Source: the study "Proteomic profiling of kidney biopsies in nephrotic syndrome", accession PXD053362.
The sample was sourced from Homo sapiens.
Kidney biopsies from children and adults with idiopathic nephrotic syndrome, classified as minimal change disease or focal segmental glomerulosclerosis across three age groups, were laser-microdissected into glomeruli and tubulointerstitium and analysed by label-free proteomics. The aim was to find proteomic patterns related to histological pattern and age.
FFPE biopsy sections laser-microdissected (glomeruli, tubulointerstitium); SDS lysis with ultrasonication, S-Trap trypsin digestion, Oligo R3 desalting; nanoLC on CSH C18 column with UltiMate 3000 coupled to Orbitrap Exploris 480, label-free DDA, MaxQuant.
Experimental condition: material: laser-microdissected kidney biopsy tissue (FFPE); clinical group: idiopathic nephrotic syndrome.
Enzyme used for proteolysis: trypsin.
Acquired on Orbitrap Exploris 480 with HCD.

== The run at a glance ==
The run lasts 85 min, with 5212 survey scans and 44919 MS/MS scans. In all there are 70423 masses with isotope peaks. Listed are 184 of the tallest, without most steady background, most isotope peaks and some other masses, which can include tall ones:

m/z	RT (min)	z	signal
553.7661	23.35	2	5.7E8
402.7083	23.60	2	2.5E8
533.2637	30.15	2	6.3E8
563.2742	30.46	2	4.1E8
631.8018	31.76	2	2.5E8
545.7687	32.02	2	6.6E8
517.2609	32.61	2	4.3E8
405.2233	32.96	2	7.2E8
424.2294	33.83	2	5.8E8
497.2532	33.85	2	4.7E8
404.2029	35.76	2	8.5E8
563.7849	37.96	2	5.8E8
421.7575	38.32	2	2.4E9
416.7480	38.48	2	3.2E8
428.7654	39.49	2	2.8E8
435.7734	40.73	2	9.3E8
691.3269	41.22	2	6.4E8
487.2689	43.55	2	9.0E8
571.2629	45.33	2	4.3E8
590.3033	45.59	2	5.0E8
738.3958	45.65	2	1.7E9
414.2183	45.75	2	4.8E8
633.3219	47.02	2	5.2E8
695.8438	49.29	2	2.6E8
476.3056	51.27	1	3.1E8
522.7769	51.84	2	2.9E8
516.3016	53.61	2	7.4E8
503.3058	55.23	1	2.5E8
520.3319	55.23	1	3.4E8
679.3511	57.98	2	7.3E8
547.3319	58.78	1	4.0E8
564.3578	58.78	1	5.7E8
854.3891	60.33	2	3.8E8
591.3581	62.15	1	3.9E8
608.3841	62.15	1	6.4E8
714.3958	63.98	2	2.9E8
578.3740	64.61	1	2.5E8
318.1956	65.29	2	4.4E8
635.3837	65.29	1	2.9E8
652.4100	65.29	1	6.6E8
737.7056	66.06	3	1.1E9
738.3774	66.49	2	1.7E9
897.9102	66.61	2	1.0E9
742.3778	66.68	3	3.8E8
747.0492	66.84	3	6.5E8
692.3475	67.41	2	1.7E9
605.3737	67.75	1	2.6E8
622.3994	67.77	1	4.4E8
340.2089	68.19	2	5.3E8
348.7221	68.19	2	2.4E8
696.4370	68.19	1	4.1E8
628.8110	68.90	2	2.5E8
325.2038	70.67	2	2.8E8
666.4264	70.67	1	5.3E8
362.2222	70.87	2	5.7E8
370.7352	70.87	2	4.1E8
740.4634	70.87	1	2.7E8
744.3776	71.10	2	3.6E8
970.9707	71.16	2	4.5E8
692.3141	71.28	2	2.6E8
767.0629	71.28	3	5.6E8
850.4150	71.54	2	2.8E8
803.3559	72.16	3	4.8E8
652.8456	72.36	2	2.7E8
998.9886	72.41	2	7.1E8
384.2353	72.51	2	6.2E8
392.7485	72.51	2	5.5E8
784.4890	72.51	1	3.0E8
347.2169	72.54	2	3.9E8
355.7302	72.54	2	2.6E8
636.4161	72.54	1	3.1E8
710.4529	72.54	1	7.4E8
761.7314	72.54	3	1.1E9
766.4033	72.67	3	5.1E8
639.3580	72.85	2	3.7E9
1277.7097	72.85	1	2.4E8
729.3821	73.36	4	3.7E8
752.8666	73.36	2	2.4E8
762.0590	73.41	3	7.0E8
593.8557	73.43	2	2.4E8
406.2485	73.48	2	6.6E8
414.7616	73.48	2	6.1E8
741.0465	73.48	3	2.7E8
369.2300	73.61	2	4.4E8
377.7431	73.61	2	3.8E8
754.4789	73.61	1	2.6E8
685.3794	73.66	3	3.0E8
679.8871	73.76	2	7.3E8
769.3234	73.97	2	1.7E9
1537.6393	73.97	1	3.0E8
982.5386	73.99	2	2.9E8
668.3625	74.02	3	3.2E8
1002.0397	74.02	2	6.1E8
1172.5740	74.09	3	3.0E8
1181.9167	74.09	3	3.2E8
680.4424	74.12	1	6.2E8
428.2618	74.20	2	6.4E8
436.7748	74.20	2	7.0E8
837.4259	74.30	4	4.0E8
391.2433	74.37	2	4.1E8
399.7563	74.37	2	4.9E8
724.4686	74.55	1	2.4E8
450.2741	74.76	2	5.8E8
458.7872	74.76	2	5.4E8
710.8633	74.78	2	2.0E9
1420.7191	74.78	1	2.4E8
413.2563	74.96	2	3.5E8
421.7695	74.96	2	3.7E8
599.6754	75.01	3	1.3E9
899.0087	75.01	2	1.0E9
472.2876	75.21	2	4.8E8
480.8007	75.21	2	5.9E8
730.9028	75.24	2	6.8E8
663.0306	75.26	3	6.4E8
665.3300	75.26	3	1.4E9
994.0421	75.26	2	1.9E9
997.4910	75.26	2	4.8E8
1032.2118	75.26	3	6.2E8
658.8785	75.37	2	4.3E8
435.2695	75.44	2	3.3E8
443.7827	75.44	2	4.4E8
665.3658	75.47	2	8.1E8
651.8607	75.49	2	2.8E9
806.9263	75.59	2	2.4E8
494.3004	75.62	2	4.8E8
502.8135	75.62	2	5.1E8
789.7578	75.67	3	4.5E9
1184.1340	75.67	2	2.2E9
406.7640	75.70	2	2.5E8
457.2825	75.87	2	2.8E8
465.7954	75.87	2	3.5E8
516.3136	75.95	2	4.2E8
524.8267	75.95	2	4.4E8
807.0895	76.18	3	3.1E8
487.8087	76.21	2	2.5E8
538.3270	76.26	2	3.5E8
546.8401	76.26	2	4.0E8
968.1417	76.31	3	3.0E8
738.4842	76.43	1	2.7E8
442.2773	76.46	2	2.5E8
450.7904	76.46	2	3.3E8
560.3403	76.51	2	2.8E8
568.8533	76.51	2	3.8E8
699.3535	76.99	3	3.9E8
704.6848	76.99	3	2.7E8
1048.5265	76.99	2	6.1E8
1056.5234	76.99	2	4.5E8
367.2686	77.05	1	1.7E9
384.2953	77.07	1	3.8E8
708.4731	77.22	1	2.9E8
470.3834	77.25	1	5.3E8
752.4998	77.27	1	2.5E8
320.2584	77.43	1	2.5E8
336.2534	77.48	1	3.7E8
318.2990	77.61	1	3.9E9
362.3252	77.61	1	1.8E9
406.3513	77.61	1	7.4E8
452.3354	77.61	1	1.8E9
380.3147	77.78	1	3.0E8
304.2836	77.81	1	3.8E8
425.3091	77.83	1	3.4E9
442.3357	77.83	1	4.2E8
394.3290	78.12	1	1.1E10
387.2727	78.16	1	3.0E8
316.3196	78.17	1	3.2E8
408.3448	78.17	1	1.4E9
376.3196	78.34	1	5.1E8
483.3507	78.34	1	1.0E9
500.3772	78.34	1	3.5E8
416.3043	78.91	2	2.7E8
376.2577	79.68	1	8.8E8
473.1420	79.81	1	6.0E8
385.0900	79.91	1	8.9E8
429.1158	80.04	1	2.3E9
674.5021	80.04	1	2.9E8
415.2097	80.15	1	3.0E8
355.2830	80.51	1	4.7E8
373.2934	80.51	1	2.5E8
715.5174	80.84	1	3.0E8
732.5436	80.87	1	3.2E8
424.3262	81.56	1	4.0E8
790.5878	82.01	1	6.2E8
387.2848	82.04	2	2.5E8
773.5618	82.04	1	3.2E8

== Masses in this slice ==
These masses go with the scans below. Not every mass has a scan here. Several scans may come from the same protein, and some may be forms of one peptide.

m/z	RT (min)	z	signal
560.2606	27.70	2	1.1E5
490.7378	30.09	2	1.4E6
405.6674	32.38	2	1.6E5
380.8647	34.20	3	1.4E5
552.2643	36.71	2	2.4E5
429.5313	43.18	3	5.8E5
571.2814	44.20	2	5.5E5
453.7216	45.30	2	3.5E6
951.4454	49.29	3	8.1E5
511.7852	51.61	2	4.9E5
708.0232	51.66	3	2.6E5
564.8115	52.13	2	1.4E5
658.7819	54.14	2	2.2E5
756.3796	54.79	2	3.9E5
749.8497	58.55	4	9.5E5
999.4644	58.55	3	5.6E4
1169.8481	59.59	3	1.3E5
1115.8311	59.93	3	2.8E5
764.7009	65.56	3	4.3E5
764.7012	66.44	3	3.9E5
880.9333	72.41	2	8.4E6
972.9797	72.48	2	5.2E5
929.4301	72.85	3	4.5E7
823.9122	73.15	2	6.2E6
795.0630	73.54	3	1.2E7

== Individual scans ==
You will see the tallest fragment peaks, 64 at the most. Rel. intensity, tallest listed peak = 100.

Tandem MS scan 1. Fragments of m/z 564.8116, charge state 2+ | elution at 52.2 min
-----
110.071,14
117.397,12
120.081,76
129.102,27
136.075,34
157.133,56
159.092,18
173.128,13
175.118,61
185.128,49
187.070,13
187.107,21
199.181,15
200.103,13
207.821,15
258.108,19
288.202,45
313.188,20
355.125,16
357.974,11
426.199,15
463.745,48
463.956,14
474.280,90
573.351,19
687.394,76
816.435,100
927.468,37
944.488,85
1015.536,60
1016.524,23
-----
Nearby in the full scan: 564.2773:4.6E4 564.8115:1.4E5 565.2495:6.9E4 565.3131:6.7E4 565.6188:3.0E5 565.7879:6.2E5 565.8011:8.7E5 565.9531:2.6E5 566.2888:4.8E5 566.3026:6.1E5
Peak identities: [(175.118, "y1 +R"), (288.202, "y2 +L"), (474.280, "y3 +W"), (573.351, "y4 +V"), (687.394, "y5 +N"), (816.435, "y6 +E"), (944.488, "y7 +Q"), (1015.536, "y8 +A"), (185.128, "b2 +LA"), (313.188, "b3 +Q"), (927.468, "y7-NH3"), (463.745, "y7-H2O++"), (157.133, "a2"), (200.103, "internal AQ"), (258.108, "internal QE"), (159.092, "imm W")]
First choice: LAQENVWLR, very strong, 99%

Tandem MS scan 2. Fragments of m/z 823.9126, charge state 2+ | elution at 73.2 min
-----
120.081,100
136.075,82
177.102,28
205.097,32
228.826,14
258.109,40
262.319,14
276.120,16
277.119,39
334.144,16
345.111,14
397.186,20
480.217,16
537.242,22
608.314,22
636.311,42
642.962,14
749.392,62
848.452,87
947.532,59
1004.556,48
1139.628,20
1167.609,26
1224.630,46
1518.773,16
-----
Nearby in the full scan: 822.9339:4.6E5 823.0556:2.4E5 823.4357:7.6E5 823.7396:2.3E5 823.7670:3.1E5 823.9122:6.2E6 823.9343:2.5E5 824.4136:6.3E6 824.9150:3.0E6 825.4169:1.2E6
Peak identities: [(276.120, "y3 +EGA"), (480.217, "b4"), (537.242, "b5 +G"), (636.311, "b6 +V"), (749.392, "b7 +L"), (848.452, "b8 +V"), (947.532, "b9 +V"), (1004.556, "b10 +G"), (1167.609, "b11 +Y"), (1224.630, "b12 +G"), (258.109, "y3-H2O"), (608.314, "a6"), (177.102, "internal GF-CO"), (205.097, "internal GF"), (277.119, "internal FE"), (120.081, "imm F"), (136.075, "imm Y")]
First choice: NLDHGVLVVGYGFEGA, very strong, 99%

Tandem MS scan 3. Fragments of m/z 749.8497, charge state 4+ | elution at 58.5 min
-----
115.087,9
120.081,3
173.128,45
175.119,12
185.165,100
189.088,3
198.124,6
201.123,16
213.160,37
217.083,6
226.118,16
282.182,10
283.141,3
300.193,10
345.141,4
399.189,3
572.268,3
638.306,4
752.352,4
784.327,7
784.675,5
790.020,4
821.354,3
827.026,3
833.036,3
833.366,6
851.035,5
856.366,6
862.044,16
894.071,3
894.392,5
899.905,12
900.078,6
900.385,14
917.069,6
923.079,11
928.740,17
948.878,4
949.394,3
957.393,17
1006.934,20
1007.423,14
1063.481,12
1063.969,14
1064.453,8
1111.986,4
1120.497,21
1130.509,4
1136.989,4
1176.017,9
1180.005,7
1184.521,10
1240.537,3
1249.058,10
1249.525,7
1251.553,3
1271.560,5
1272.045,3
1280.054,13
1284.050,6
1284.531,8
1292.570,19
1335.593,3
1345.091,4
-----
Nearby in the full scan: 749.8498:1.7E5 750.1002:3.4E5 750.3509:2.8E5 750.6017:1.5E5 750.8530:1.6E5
Peak identities: [(175.119, "y1 +R"), (638.306, "y6"), (752.352, "y7 +N"), (957.393, "y18++"), (1006.934, "y19++ +V"), (1063.481, "y20++ +L"), (1120.497, "y21++ +N"), (1184.521, "y22++ +Q"), (790.020, "y22+++"), (1249.058, "y23++ +E"), (833.036, "y23+++"), (1292.570, "y24++ +S"), (862.044, "y24+++"), (928.740, "y26+++ +SL"), (213.160, "b2 +LV"), (300.193, "b3 +S"), (948.878, "y18-NH3++"), (1111.986, "y21-NH3++"), (1176.017, "y22-NH3++"), (1240.537, "y23-NH3++"), (1284.050, "y24-NH3++"), (282.182, "b3-H2O"), (185.165, "a2"), (173.128, "internal SL-CO"), (189.088, "internal SE-CO"), (201.123, "internal SL"), (217.083, "internal SE"), (345.141, "internal SEQ"), (120.081, "imm F"), (833.366, "y23+++ 13C")]
First choice: LVSLSEQNLVDCSRP[Oxidation]QGNQGCNGGFMAR, strong, 90%

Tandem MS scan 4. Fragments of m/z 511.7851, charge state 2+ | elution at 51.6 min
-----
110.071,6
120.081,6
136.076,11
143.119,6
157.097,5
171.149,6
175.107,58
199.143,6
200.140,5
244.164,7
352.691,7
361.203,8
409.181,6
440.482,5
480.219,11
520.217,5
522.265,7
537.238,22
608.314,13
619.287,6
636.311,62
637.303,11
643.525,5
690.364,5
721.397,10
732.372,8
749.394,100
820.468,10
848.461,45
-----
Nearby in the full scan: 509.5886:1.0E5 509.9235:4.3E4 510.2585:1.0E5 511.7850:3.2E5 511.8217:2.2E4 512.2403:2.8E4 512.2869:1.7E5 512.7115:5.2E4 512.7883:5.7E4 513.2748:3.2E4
Compared with scan 2, this peptide measures about 624.25 Da lighter. Recurring here: that scan's b4, b5, b6, b7 and b8.
Peak identities: [(175.107, "y2 +VG"), (480.219, "b4"), (537.238, "b5 +G"), (636.311, "b6 +V"), (749.394, "b7 +L"), (848.461, "b8 +V"), (157.097, "y2-H2O"), (520.217, "b5-NH3"), (619.287, "b6-NH3"), (732.372, "b7-NH3"), (200.140, "a2"), (608.314, "a6"), (721.397, "a7"), (820.468, "a8"), (171.149, "internal VV-CO"), (199.143, "internal VV"), (409.181, "internal DHGV"), (110.071, "imm H")]
First choice: NLDHGVLVVG, very strong, 99%

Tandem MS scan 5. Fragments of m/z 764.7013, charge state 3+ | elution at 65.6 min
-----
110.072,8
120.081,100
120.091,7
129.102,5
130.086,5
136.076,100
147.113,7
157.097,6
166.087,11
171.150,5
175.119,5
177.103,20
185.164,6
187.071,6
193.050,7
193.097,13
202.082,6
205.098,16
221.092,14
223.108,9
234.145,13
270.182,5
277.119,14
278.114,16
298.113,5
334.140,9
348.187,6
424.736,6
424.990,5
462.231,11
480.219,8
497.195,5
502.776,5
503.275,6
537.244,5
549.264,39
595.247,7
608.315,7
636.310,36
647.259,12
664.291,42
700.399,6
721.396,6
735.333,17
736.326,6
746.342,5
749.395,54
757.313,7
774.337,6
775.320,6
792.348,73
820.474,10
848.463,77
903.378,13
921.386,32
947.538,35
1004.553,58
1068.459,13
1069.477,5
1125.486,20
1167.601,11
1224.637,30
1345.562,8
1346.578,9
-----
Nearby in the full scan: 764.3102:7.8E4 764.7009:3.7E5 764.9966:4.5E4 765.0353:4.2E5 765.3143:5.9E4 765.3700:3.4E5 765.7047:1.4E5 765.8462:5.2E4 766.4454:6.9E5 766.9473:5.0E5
Compared with scan 2, the neutral mass is about 645.27 Da heavier. The peaks in common include that scan's b4, b5, b6, b7, b8, b9, b10 and b12. Moved by the same mass: that scan's y3 to 921.386 (y9 here).
Peak identities: [(147.113, "y1 +K"), (234.145, "y2 +S"), (348.187, "y3 +N"), (462.231, "y4 +N"), (549.264, "y5 +S"), (664.291, "y6 +N[Deamidated]"), (735.333, "y7 +A"), (792.348, "y8 +G"), (921.386, "y9 +E"), (1068.459, "y10 +F"), (1125.486, "y11 +G"), (1345.562, "y13 +GY"), (480.219, "b4"), (537.244, "b5 +G"), (636.310, "b6 +V"), (749.395, "b7 +L"), (848.463, "b8 +V"), (424.736, "b8++"), (947.538, "b9 +V"), (1004.553, "b10 +G"), (502.776, "b10++"), (1224.637, "b12 +YG"), (129.102, "y1-H2O"), (130.086, "y1-NH3"), (166.087, "y3-NH3++"), (223.108, "y4-NH3++"), (647.259, "y6-NH3"), (774.337, "y8-H2O"), (775.320, "y8-NH3"), (903.378, "y9-H2O"), (608.315, "a6"), (721.396, "a7"), (157.097, "internal GV"), (177.103, "internal GF-CO"), (187.071, "internal EG"), (193.097, "internal GY-CO"), (202.082, "internal SN"), (205.098, "internal GF"), (221.092, "internal GY"), (270.182, "internal GVL"), (277.119, "internal FE"), (278.114, "internal GYG"), (334.140, "internal GFE"), (110.072, "imm H"), (120.081, "imm F"), (136.076, "imm Y"), (503.275, "b10++ 13C")]
First choice: NLDHGVLVVGYGFEGAN[Deamidated]SNNSK, strong, 95%

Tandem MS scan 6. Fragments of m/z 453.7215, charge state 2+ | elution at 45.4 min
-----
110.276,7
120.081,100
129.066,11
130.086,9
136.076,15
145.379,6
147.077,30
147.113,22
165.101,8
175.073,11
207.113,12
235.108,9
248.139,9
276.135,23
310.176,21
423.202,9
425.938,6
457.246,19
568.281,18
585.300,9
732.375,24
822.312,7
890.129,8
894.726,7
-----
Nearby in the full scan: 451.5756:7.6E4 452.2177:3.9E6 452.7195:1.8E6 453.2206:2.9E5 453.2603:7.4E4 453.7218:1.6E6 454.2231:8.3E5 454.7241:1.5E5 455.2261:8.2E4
Peak identities: [(147.113, "y1 +K"), (310.176, "y2 +Y"), (457.246, "y3 +F"), (585.300, "y4 +Q"), (732.375, "y5 +F"), (175.073, "b2 +SS"), (130.086, "y1-NH3"), (568.281, "y4-NH3"), (147.077, "a2"), (207.113, "internal SF-CO"), (235.108, "internal SF"), (248.139, "internal FQ-CO"), (276.135, "internal FQ"), (423.202, "internal FQF"), (120.081, "imm F"), (136.076, "imm Y")]
First choice: SSFQFYK, very strong, 99%

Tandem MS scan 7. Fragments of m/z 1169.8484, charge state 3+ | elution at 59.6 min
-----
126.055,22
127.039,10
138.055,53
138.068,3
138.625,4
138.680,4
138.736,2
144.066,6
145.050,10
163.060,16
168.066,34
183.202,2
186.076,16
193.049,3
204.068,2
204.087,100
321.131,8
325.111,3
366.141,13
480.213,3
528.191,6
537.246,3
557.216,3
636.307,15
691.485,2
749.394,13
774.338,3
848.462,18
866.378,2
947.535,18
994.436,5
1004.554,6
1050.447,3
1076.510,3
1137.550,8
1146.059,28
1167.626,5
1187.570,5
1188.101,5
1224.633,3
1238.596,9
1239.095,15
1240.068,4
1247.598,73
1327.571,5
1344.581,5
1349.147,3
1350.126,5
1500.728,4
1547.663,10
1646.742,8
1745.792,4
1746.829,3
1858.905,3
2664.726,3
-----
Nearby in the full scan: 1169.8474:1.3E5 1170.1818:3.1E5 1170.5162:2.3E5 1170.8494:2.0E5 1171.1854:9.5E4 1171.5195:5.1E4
Peak identities: [(1344.581, "y13"), (480.213, "b4"), (537.246, "b5 +G"), (636.307, "b6 +V"), (749.394, "b7 +L"), (848.462, "b8 +V"), (947.535, "b9 +V"), (1004.554, "b10 +G"), (1167.626, "b11 +Y"), (1224.633, "b12 +G"), (1500.728, "b14 +FE"), (774.338, "y8-NH3"), (1050.447, "y10-NH3"), (1327.571, "y13-NH3"), (138.055, "ox HexNAc fragment"), (144.066, "ox HexNAc fragment"), (168.066, "ox HexNAc-2H2O"), (186.076, "ox HexNAc-H2O"), (204.087, "ox HexNAc"), (366.141, "ox HexHexNAc"), (528.191, "ox Hex2HexNAc"), (1146.059, "Y0++"), (1247.598, "Y1++"), (1349.147, "Y2++")]
First choice: NLDHGVLVVGYGFEGANSN[Glycan:HexNAc2Hex5]NSK, strong, 90%

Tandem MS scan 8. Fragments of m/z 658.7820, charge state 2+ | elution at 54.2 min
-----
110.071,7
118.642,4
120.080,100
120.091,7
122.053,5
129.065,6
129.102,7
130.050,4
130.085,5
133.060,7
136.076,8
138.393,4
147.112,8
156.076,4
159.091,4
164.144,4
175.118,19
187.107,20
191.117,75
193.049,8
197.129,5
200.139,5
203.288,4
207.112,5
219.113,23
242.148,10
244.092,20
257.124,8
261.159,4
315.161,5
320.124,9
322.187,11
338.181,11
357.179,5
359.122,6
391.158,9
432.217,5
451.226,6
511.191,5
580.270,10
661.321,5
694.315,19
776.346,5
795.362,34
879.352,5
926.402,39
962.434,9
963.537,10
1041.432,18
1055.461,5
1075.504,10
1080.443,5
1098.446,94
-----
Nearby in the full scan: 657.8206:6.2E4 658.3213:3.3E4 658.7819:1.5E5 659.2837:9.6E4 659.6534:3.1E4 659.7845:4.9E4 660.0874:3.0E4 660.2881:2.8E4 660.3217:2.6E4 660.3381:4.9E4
Peak identities: [(175.118, "y1 +R"), (322.187, "y2 +F"), (451.226, "y3 +E"), (580.270, "y4 +E"), (694.315, "y5 +N"), (795.362, "y6 +T"), (926.402, "y7 +M"), (1041.432, "y8 +D"), (1098.446, "y9 +G"), (219.113, "b2 +AF"), (391.158, "b4 +GD"), (1080.443, "y9-H2O"), (191.117, "a2"), (244.092, "internal NE"), (320.124, "internal FGD"), (120.080, "imm F")]
First choice: AFGDMTNEEFR, very strong, 99%

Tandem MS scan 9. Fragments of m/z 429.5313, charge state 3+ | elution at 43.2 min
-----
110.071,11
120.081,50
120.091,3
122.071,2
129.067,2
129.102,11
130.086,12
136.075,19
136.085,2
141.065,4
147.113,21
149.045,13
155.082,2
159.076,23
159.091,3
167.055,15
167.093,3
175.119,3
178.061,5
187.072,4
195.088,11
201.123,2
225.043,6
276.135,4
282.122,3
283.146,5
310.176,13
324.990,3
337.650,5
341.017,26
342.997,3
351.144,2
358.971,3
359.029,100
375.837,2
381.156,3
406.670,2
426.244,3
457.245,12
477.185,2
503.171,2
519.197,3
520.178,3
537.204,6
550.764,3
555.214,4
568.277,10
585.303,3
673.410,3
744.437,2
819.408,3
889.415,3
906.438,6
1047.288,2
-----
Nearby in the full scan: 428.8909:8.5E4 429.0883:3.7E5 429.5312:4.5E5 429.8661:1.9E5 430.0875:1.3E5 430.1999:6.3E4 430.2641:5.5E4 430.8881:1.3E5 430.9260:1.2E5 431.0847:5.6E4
Against scan 6, the neutral mass is about 380.14 Da heavier. Shared peaks include scan 6's y1, y2, y3 and y4. Moved by the same mass: that scan's b2 to 555.214 (b6 here).
Peak identities: [(147.113, "y1 +K"), (310.176, "y2 +Y"), (457.245, "y3 +F"), (585.303, "y4 +Q"), (819.408, "y6 +SF"), (906.438, "y7 +S"), (550.764, "y9++ +GH"), (187.072, "b2 +DA"), (381.156, "b4 +GH"), (555.214, "b6 +SS"), (129.102, "y1-H2O"), (130.086, "y1-NH3"), (568.277, "y4-NH3"), (889.415, "y7-NH3"), (537.204, "b6-H2O"), (406.670, "b8-H2O++"), (159.076, "a2"), (129.067, "internal AG"), (167.093, "internal GH-CO"), (195.088, "internal GH"), (276.135, "internal FQ"), (282.122, "internal GHS"), (110.071, "imm H"), (120.081, "imm F"), (136.075, "imm Y")]
First choice: DAGHSSFQFYK, very strong, 99%

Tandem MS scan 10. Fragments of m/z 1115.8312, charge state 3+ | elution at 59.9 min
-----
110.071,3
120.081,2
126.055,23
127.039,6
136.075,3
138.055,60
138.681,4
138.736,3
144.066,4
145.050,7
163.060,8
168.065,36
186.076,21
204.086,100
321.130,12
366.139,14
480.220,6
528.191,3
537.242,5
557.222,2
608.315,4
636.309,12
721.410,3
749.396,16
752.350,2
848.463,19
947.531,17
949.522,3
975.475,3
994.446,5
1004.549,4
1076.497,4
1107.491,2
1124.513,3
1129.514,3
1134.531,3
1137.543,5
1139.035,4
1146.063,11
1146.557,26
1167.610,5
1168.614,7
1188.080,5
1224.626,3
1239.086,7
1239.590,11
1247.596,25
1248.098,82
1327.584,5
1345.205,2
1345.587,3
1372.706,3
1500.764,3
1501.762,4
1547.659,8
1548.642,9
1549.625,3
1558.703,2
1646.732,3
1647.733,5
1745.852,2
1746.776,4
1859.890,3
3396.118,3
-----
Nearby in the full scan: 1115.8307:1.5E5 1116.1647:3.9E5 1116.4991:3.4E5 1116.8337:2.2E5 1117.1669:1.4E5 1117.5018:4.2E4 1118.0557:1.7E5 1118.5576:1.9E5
Peak identities: [(1124.513, "y11"), (480.220, "b4"), (537.242, "b5 +G"), (636.309, "b6 +V"), (749.396, "b7 +L"), (848.463, "b8 +V"), (947.531, "b9 +V"), (1004.549, "b10 +G"), (1167.610, "b11 +Y"), (1224.626, "b12 +G"), (1500.764, "b14 +FE"), (608.315, "a6"), (138.055, "ox HexNAc fragment"), (144.066, "ox HexNAc fragment"), (168.065, "ox HexNAc-2H2O"), (186.076, "ox HexNAc-H2O"), (204.086, "ox HexNAc"), (366.139, "ox HexHexNAc"), (528.191, "ox Hex2HexNAc"), (1146.063, "Y0++"), (1247.596, "Y1++"), (110.071, "imm H"), (120.081, "imm F"), (136.075, "imm Y"), (1146.557, "Y0++ 13C"), (1168.614, "b11 13C"), (1501.762, "b14 13C")]
First choice: NLDHGVLVVGYGFEGANSN[Glycan:HexNAc2Hex4]NSK, strong, 90%

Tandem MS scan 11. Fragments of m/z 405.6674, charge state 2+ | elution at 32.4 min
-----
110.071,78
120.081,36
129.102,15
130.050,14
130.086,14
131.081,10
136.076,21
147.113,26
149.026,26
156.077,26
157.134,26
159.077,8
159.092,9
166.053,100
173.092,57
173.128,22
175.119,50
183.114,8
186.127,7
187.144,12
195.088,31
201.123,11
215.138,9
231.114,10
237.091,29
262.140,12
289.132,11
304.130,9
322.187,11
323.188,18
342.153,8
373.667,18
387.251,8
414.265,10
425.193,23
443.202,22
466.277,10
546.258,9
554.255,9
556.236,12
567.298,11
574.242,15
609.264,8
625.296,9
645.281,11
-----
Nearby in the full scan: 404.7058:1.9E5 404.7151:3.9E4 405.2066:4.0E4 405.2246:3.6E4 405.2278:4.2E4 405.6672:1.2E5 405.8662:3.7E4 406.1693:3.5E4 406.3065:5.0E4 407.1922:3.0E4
Peak identities: [(166.053, "y1 +M[Oxidation]"), (237.091, "y2 +A"), (195.088, "b2 +HG"), (342.153, "b3 +F"), (443.202, "b4 +T"), (574.242, "b5 +M"), (645.281, "b6 +A"), (173.092, "y2-CH4SO"), (304.130, "y3-CH4SO"), (609.264, "y6-CH4SO"), (425.193, "b4-H2O"), (556.236, "b5-H2O"), (373.667, "parent-CH4SO++"), (110.071, "imm H"), (120.081, "imm F")]
First choice: HGFTMAM[Oxidation], very strong, 98%

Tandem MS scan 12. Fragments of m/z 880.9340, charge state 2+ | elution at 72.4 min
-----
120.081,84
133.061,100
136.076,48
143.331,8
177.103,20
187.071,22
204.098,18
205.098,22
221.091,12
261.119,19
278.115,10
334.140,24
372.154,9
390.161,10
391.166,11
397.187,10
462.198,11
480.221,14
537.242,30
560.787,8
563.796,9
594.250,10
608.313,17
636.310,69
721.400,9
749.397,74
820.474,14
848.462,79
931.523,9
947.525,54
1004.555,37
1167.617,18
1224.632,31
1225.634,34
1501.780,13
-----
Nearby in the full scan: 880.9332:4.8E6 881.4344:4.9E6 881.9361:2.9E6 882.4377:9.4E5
Against scan 2, this peptide measures about 114.04 Da heavier. Recurring here: that scan's b5, b6, b7, b8, b9, b10, b11 and b12. Shifted by that mass: that scan's y3 to 390.161 (y4 here).
Peak identities: [(133.061, "y1 +N"), (204.098, "y2 +A"), (261.119, "y3 +G"), (390.161, "y4 +E"), (594.250, "y6 +GF"), (480.221, "b4"), (537.242, "b5 +G"), (636.310, "b6 +V"), (749.397, "b7 +L"), (848.462, "b8 +V"), (947.525, "b9 +V"), (1004.555, "b10 +G"), (1167.617, "b11 +Y"), (1224.632, "b12 +G"), (187.071, "y2-NH3"), (372.154, "y4-H2O"), (608.313, "a6"), (721.400, "a7"), (177.103, "internal GF-CO"), (205.098, "internal GF"), (221.091, "internal GY"), (278.115, "internal GYG"), (334.140, "internal GFE"), (120.081, "imm F"), (136.076, "imm Y"), (1225.634, "b12 13C")]
First choice: NLDHGVLVVGYGFEGAN, very strong, 99%

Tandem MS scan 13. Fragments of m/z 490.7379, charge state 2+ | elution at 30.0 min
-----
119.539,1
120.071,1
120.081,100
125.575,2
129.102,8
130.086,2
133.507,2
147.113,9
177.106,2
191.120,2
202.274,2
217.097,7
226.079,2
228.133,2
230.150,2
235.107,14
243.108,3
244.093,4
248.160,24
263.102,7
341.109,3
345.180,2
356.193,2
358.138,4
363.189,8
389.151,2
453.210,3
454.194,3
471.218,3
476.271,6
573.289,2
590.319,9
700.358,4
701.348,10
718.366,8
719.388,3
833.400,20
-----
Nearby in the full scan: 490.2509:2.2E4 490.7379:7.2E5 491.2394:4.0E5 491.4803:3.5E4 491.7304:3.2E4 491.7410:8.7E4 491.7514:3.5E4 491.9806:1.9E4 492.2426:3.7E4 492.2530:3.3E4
Peak identities: [(147.113, "y1 +K"), (248.160, "y2 +T"), (363.189, "y3 +D"), (476.271, "y4 +L"), (590.319, "y5 +N"), (718.366, "y6 +Q"), (833.400, "y7 +D"), (263.102, "b2 +FD"), (129.102, "y1-H2O"), (130.086, "y1-NH3"), (230.150, "y2-H2O"), (345.180, "y3-H2O"), (573.289, "y5-NH3"), (700.358, "y6-H2O"), (701.348, "y6-NH3"), (235.107, "a2"), (228.133, "internal NL"), (243.108, "internal QN"), (244.093, "internal DQ"), (356.193, "internal QNL"), (358.138, "internal DQN"), (471.218, "internal DQNL"), (120.081, "imm F")]
First choice: FDQNLDTK, very strong, 99%

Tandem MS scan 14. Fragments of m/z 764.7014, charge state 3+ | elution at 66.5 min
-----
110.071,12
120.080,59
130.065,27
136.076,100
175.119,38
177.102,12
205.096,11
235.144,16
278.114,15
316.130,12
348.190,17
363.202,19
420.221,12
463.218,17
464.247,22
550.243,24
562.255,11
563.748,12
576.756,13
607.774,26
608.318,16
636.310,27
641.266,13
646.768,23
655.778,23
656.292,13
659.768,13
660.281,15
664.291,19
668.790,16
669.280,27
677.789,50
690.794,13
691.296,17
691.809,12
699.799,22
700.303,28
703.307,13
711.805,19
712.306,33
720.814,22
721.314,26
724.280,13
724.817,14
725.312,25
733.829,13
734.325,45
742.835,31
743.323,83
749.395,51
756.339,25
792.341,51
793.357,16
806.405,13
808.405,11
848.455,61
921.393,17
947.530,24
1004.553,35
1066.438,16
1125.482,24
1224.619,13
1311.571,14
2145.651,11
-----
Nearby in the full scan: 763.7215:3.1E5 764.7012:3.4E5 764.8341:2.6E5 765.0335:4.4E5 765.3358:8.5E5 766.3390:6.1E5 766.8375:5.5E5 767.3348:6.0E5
Same precursor as scan 5. A modification may sit on another residue here, which would move the fragments between the two sites. Shared peaks include that scan's b8, b9, b10, y3, y6, y8, y9 and y11.
Peak identities: [(348.190, "y3 +NSK"), (463.218, "y4 +N[Deamidated]"), (550.243, "y5 +S"), (664.291, "y6 +N"), (792.341, "y8 +GA"), (921.393, "y9 +E"), (1125.482, "y11 +GF"), (636.310, "b6"), (749.395, "b7 +L"), (848.455, "b8 +V"), (947.530, "b9 +V"), (1004.553, "b10 +G"), (806.405, "b16-NH3++"), (608.318, "a6"), (278.114, "internal GYG"), (110.071, "imm H"), (120.080, "imm F"), (136.076, "imm Y")]
First choice: NLDHGVLVVGYGFEGANSN[Deamidated]NSK, strong, 90%

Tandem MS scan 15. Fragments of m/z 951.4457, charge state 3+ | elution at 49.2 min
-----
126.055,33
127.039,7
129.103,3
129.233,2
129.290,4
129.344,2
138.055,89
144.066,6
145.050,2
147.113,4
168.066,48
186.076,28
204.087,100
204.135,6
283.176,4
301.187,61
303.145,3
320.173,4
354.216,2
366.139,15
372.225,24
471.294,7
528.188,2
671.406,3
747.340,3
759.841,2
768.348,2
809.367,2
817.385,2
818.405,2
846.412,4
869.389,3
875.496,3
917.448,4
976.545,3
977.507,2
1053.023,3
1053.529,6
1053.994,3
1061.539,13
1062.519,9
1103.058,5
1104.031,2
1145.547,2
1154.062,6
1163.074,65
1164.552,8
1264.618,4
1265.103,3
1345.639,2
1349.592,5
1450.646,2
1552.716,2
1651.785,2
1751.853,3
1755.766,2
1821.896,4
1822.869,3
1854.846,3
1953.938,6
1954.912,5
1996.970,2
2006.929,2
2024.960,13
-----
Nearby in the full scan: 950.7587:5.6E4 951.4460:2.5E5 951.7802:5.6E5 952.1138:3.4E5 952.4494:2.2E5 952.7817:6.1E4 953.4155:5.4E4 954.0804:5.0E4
Peak identities: [(147.113, "y1 +K"), (204.135, "y2 +G"), (301.187, "y3 +P"), (372.225, "y4 +A"), (471.294, "y5 +V"), (671.406, "y7 +TV"), (875.496, "y9 +GF"), (976.545, "y10 +T"), (320.173, "b2 +YR"), (747.340, "b6"), (846.412, "b7 +V"), (917.448, "b8 +A"), (1552.716, "b14"), (1651.785, "b15 +V"), (1821.896, "b17 +VA"), (129.103, "y1-H2O"), (283.176, "y3-H2O"), (354.216, "y4-H2O"), (303.145, "b2-NH3"), (768.348, "b14-NH3++"), (817.385, "b15-H2O++"), (138.055, "ox HexNAc fragment"), (144.066, "ox HexNAc fragment"), (168.066, "ox HexNAc-2H2O"), (186.076, "ox HexNAc-H2O"), (204.087, "ox HexNAc"), (366.139, "ox HexHexNAc"), (528.188, "ox Hex2HexNAc"), (1061.539, "Y0++"), (1163.074, "Y1++"), (1264.618, "Y2++"), (1345.639, "Y3++")]
First choice: YRPENSVAN[Glycan:HexNAc2Hex2]DTGFTVVAPGK, strong, 90%

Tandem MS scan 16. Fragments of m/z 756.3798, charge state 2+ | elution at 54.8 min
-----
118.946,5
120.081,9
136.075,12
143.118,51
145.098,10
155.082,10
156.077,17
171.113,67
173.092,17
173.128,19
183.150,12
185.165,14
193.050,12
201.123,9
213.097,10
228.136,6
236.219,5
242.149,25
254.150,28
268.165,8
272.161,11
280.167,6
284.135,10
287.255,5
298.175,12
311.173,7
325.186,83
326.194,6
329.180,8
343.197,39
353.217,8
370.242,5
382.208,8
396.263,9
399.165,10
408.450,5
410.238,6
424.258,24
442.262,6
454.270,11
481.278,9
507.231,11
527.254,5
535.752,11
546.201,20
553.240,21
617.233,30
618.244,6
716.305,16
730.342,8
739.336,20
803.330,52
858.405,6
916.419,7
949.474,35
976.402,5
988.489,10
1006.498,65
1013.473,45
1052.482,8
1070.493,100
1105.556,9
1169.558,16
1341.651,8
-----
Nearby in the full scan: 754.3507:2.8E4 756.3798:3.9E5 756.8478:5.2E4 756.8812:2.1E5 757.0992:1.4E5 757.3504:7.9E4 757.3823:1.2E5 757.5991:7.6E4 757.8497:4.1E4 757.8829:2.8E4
Peak identities: [(156.077, "y1 +H"), (213.097, "y2 +G"), (284.135, "y3 +A"), (399.165, "y4 +D"), (546.201, "y5 +M[Oxidation]"), (617.233, "y6 +A"), (716.305, "y7 +V"), (803.330, "y8 +S"), (916.419, "y9 +I"), (1013.473, "y10 +P"), (507.231, "y10++"), (1070.493, "y11 +G"), (535.752, "y11++"), (1169.558, "y12 +V"), (1341.651, "y14 +AT"), (171.113, "b2 +AV"), (242.149, "b3 +A"), (343.197, "b4 +T"), (442.262, "b5 +V"), (553.240, "y6-CH4SO"), (739.336, "y8-CH4SO"), (949.474, "y10-CH4SO"), (1006.498, "y11-CH4SO"), (1052.482, "y11-H2O"), (1105.556, "y12-CH4SO"), (325.186, "b4-H2O"), (424.258, "b5-H2O"), (481.278, "b6-H2O"), (143.118, "a2"), (145.098, "internal AT-CO"), (155.082, "internal GP"), (173.092, "internal AT"), (173.128, "internal TV-CO"), (201.123, "internal TV"), (254.150, "internal VGP"), (268.165, "internal GPI"), (272.161, "internal VAT"), (280.167, "internal PIS-H2O"), (298.175, "internal PIS"), (329.180, "internal ATVG")]
First choice: AVATVGPISVAM[Oxidation]DAGH, very strong, 99%

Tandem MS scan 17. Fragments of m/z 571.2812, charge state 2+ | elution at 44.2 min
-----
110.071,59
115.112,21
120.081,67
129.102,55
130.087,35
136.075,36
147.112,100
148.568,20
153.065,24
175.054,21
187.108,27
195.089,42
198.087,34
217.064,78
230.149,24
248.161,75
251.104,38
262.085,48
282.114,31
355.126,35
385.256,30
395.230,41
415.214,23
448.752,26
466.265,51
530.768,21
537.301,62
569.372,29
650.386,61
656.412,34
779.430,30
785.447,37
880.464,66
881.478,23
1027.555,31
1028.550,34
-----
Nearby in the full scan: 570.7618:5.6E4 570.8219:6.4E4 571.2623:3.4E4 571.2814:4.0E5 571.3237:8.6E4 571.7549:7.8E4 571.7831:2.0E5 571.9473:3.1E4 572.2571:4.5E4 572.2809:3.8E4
Peak identities: [(147.112, "y1 +K"), (248.161, "y2 +T"), (395.230, "y3 +F"), (466.265, "y4 +A"), (537.301, "y5 +A"), (650.386, "y6 +L"), (779.430, "y7 +E"), (880.464, "y8 +T"), (262.085, "b2 +M[Oxidation]N"), (129.102, "y1-H2O"), (130.087, "y1-NH3"), (230.149, "y2-H2O"), (198.087, "b2-CH4SO"), (120.081, "imm F")]
First choice: M[Oxidation]NTELAAFTK, very strong, 99%

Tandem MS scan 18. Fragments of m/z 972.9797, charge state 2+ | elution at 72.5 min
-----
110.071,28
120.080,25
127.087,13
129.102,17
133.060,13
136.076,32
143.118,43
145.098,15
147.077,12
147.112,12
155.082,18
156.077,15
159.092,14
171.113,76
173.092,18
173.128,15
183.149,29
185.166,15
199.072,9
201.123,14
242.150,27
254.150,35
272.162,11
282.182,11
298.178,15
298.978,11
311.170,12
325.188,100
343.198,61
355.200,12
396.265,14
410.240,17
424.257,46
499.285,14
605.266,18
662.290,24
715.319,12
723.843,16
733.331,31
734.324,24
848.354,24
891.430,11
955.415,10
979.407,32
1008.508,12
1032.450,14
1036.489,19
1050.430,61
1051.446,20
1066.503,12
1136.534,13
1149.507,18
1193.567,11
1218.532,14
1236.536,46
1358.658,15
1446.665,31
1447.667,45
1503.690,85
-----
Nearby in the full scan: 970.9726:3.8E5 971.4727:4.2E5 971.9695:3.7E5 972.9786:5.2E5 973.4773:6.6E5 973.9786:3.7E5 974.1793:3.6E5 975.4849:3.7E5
Against scan 16, the neutral mass is about 433.20 Da heavier. Recurring here: that scan's b2, b3 and b4. Shifted by that mass: scan 16's y5 to 979.407 (y9 here), y6 to 1050.430 (y10 here), y7 to 1149.507 (y11 here), y8 to 1236.536 (y12 here), y10 to 1446.665 (y14 here).
Peak identities: [(147.077, "y1 +Q"), (605.266, "y5"), (662.290, "y6 +G"), (733.331, "y7 +A"), (848.354, "y8 +D"), (979.407, "y9 +M"), (1050.430, "y10 +A"), (1149.507, "y11 +V"), (1236.536, "y12 +S"), (1446.665, "y14 +PI"), (723.843, "y14++"), (1503.690, "y15 +G"), (171.113, "b2 +AV"), (242.150, "b3 +A"), (343.198, "b4 +T"), (499.285, "b6 +VG"), (715.319, "y7-H2O"), (1218.532, "y12-H2O"), (325.188, "b4-H2O"), (424.257, "b5-H2O"), (143.118, "a2"), (127.087, "internal GP-CO"), (145.098, "internal AT-CO"), (155.082, "internal GP"), (173.092, "internal AT"), (173.128, "internal TV-CO"), (201.123, "internal TV"), (254.150, "internal VGP"), (272.162, "internal VAT"), (298.178, "internal PIS"), (355.200, "internal TVGP"), (110.071, "imm H"), (120.080, "imm F"), (1447.667, "y14 13C")]
First choice: AVATVGPISVAMDAGHSSFQ, very strong, 99%

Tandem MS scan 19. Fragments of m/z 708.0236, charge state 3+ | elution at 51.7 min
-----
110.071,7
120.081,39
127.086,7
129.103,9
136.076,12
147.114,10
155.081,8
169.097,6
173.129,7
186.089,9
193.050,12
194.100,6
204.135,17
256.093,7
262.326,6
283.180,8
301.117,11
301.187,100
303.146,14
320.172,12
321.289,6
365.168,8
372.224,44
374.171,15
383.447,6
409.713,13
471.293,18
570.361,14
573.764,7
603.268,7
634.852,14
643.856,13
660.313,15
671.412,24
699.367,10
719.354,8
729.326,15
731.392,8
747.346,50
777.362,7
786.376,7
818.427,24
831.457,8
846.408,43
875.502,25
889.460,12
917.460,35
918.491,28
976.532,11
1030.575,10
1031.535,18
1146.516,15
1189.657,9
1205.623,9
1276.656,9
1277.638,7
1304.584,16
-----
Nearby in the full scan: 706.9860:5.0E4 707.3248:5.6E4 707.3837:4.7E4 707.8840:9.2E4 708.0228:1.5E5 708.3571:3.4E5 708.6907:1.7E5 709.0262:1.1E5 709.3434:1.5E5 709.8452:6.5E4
Peak identities: [(147.114, "y1 +K"), (204.135, "y2 +G"), (301.187, "y3 +P"), (372.224, "y4 +A"), (471.293, "y5 +V"), (570.361, "y6 +V"), (671.412, "y7 +T"), (875.502, "y9 +GF"), (976.532, "y10 +T"), (1205.623, "y12 +ND"), (1276.656, "y13 +A"), (320.172, "b2 +YR"), (660.313, "b5 +PEN"), (747.346, "b6 +S"), (374.171, "b6++"), (846.408, "b7 +V"), (917.460, "b8 +A"), (1146.516, "b10 +ND"), (573.764, "b10++"), (1304.584, "b12 +TG"), (129.103, "y1-H2O"), (303.146, "b2-NH3"), (729.326, "b6-H2O"), (365.168, "b6-H2O++"), (889.460, "a8"), (127.086, "internal PG-CO"), (155.081, "internal PG"), (169.097, "internal AP"), (186.089, "internal AN"), (301.117, "internal AND"), (120.081, "imm F"), (136.076, "imm Y")]
First choice: YRPENSVANDTGFTVVAPGK, very strong, 99%

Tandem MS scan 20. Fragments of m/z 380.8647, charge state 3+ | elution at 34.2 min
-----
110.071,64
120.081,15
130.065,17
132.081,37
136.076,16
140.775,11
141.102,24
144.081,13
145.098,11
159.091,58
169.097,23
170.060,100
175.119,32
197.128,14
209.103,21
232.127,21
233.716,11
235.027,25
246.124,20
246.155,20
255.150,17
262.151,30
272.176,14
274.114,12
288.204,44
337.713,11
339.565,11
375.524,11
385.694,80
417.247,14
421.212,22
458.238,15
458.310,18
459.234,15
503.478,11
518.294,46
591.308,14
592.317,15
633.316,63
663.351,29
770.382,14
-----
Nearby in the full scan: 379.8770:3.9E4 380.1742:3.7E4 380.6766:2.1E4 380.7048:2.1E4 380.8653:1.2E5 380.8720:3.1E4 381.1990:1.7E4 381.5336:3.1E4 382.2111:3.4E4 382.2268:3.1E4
Peak identities: [(175.119, "y1 +R"), (288.204, "y2 +I"), (417.247, "y3 +E"), (518.294, "y4 +T"), (633.316, "y5 +D"), (770.382, "y6 +H"), (385.694, "y6++"), (421.212, "y7++ +A"), (272.176, "a2"), (209.103, "internal AH"), (110.071, "imm H"), (159.091, "imm W")]
First choice: WIAHDTEIR, very strong, 99%

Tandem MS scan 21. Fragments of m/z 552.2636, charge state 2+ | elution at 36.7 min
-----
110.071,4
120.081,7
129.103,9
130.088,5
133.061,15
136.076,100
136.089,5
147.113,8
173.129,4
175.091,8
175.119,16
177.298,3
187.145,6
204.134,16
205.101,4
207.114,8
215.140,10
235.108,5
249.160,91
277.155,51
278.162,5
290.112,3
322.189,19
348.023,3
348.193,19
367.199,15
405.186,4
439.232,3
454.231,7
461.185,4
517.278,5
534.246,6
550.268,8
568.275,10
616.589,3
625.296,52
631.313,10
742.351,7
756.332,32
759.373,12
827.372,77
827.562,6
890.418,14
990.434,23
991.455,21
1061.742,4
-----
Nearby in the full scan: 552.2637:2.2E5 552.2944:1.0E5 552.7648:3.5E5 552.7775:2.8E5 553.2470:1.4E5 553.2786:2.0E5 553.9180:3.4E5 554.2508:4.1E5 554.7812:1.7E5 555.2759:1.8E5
Peak identities: [(147.113, "y1 +K"), (204.134, "y2 +G"), (367.199, "y3 +Y"), (454.231, "y4 +S"), (568.275, "y6 +GG"), (625.296, "y7 +G"), (756.332, "y8 +M"), (827.372, "y9 +A"), (990.434, "y10 +Y"), (277.155, "b2 +IY"), (348.193, "b3 +A"), (129.103, "y1-H2O"), (130.088, "y1-NH3"), (550.268, "y6-H2O"), (405.186, "y9-H2O++"), (249.160, "a2"), (207.114, "internal YA-CO"), (235.108, "internal YA"), (136.076, "imm Y")]
First choice: IYAMGGGSYGK, very strong, 99%

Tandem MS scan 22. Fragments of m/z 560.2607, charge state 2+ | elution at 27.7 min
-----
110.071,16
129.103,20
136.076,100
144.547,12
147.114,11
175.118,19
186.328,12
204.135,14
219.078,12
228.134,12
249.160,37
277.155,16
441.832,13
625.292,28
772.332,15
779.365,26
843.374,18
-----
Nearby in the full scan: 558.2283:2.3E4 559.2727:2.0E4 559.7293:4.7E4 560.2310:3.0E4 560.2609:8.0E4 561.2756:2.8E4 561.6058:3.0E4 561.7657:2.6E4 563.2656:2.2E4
Relative to scan 21, this peptide measures about 15.99 Da heavier. The peaks in common include scan 21's b2, y1, y2 and y7. Moved by the same mass: that scan's y8 to 772.332, y9 to 843.374.
Peak identities: [(147.114, "y1 +K"), (204.135, "y2 +G"), (625.292, "y7"), (772.332, "y8 +M[Oxidation]"), (843.374, "y9 +A"), (277.155, "b2 +IY"), (129.103, "y1-H2O"), (779.365, "y9-CH4SO"), (249.160, "a2"), (219.078, "internal AM[Oxidation]"), (136.076, "imm Y")]
First choice: IYAM[Oxidation]GGGSYGK, very strong, 99%

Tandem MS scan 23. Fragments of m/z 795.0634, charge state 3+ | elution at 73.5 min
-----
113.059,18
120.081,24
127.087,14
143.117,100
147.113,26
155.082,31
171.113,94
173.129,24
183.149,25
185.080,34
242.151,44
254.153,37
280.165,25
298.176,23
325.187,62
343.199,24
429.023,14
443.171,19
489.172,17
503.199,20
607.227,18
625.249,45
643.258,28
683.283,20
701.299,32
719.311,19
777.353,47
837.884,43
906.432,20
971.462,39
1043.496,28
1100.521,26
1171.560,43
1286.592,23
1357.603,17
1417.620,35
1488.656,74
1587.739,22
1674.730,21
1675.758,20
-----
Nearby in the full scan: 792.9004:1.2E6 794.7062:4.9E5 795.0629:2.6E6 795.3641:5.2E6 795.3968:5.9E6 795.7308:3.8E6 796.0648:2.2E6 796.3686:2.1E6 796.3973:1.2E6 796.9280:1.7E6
Against scan 18, this peptide measures about 438.22 Da heavier. Shared peaks include that scan's b2, b3 and b4. Moved by the same mass: scan 18's y5 to 1043.496 (y8 here), y6 to 1100.521 (y9 here), y7 to 1171.560 (y10 here), y8 to 1286.592 (y11 here), y9 to 1417.620 (y12 here).
Peak identities: [(147.113, "y1 +K"), (906.432, "y7"), (1043.496, "y8 +H"), (1100.521, "y9 +G"), (1171.560, "y10 +A"), (1286.592, "y11 +D"), (1417.620, "y12 +M"), (1488.656, "y13 +A"), (1587.739, "y14 +V"), (837.884, "y15++ +S"), (971.462, "y18++ +GPI"), (171.113, "b2 +AV"), (242.151, "b3 +A"), (343.199, "b4 +T"), (325.187, "b4-H2O"), (143.117, "a2"), (127.087, "internal GP-CO"), (155.082, "internal GP"), (254.153, "internal VGP"), (280.165, "internal PIS-H2O"), (298.176, "internal PIS"), (120.081, "imm F")]
First choice: AVATVGPISVAMDAGHSSFQFYK, very strong, 99%

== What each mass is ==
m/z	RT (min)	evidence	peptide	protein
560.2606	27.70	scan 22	IYAM[Oxidation]GGGSYGK	GAN
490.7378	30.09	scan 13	FDQNLDTK	CTSV
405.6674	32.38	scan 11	HGFTMAM[Oxidation]	CTSV
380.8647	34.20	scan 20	WIAHDTEIR	GAN
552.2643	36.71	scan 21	IYAMGGGSYGK	GAN
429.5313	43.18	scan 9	DAGHSSFQFYK	CTSV
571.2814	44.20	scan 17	M[Oxidation]NTELAAFTK	S100A11
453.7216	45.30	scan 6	SSFQFYK	CTSV
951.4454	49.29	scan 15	YRPENSVAN[Glycan:HexNAc2Hex2]DTGFTVVAPGK	CTSV
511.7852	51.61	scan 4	NLDHGVLVVG	CTSV
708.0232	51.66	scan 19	YRPENSVANDTGFTVVAPGK	CTSV
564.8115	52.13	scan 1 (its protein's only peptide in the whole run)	LAQENVWLR	KLC3 (rests on one peptide)
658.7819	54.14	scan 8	AFGDMTNEEFR	CTSV
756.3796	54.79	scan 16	AVATVGPISVAM[Oxidation]DAGH	CTSV
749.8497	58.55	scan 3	LVSLSEQNLVDCSRP[Oxidation]QGNQGCNGGFMAR	CTSV
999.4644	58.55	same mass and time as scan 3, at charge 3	LVSLSEQNLVDCSRP[Oxidation]QGNQGCNGGFMAR	CTSV
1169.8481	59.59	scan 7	NLDHGVLVVGYGFEGANSN[Glycan:HexNAc2Hex5]NSK	CTSV
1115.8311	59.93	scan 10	NLDHGVLVVGYGFEGANSN[Glycan:HexNAc2Hex4]NSK	CTSV
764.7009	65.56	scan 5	NLDHGVLVVGYGFEGAN[Deamidated]SNNSK	CTSV
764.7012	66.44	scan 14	NLDHGVLVVGYGFEGANSN[Deamidated]NSK	CTSV
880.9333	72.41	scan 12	NLDHGVLVVGYGFEGAN	CTSV
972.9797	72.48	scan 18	AVATVGPISVAMDAGHSSFQ	CTSV
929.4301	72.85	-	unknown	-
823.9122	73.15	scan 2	NLDHGVLVVGYGFEGA	CTSV
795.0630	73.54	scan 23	AVATVGPISVAMDAGHSSFQFYK	CTSV

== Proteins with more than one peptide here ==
- Scans 2, 3, 4, 5, 6, 7, 8, 9, 10, 11, 12, 13, 14, 15, 16, 18, 19 and 23: 14 peptides of Cathepsin L2 (CTSV, O60911). These scans cover residues 21-28, 71-77, 79-89, 158-185, 213-232, 239-261 and 274-295 of its 334 residues.
- Scans 20, 21 and 22: 2 peptides of Gigaxonin (GAN, Q9H2C0). These scans cover residues 202-210 and 423-433 of its 597 residues.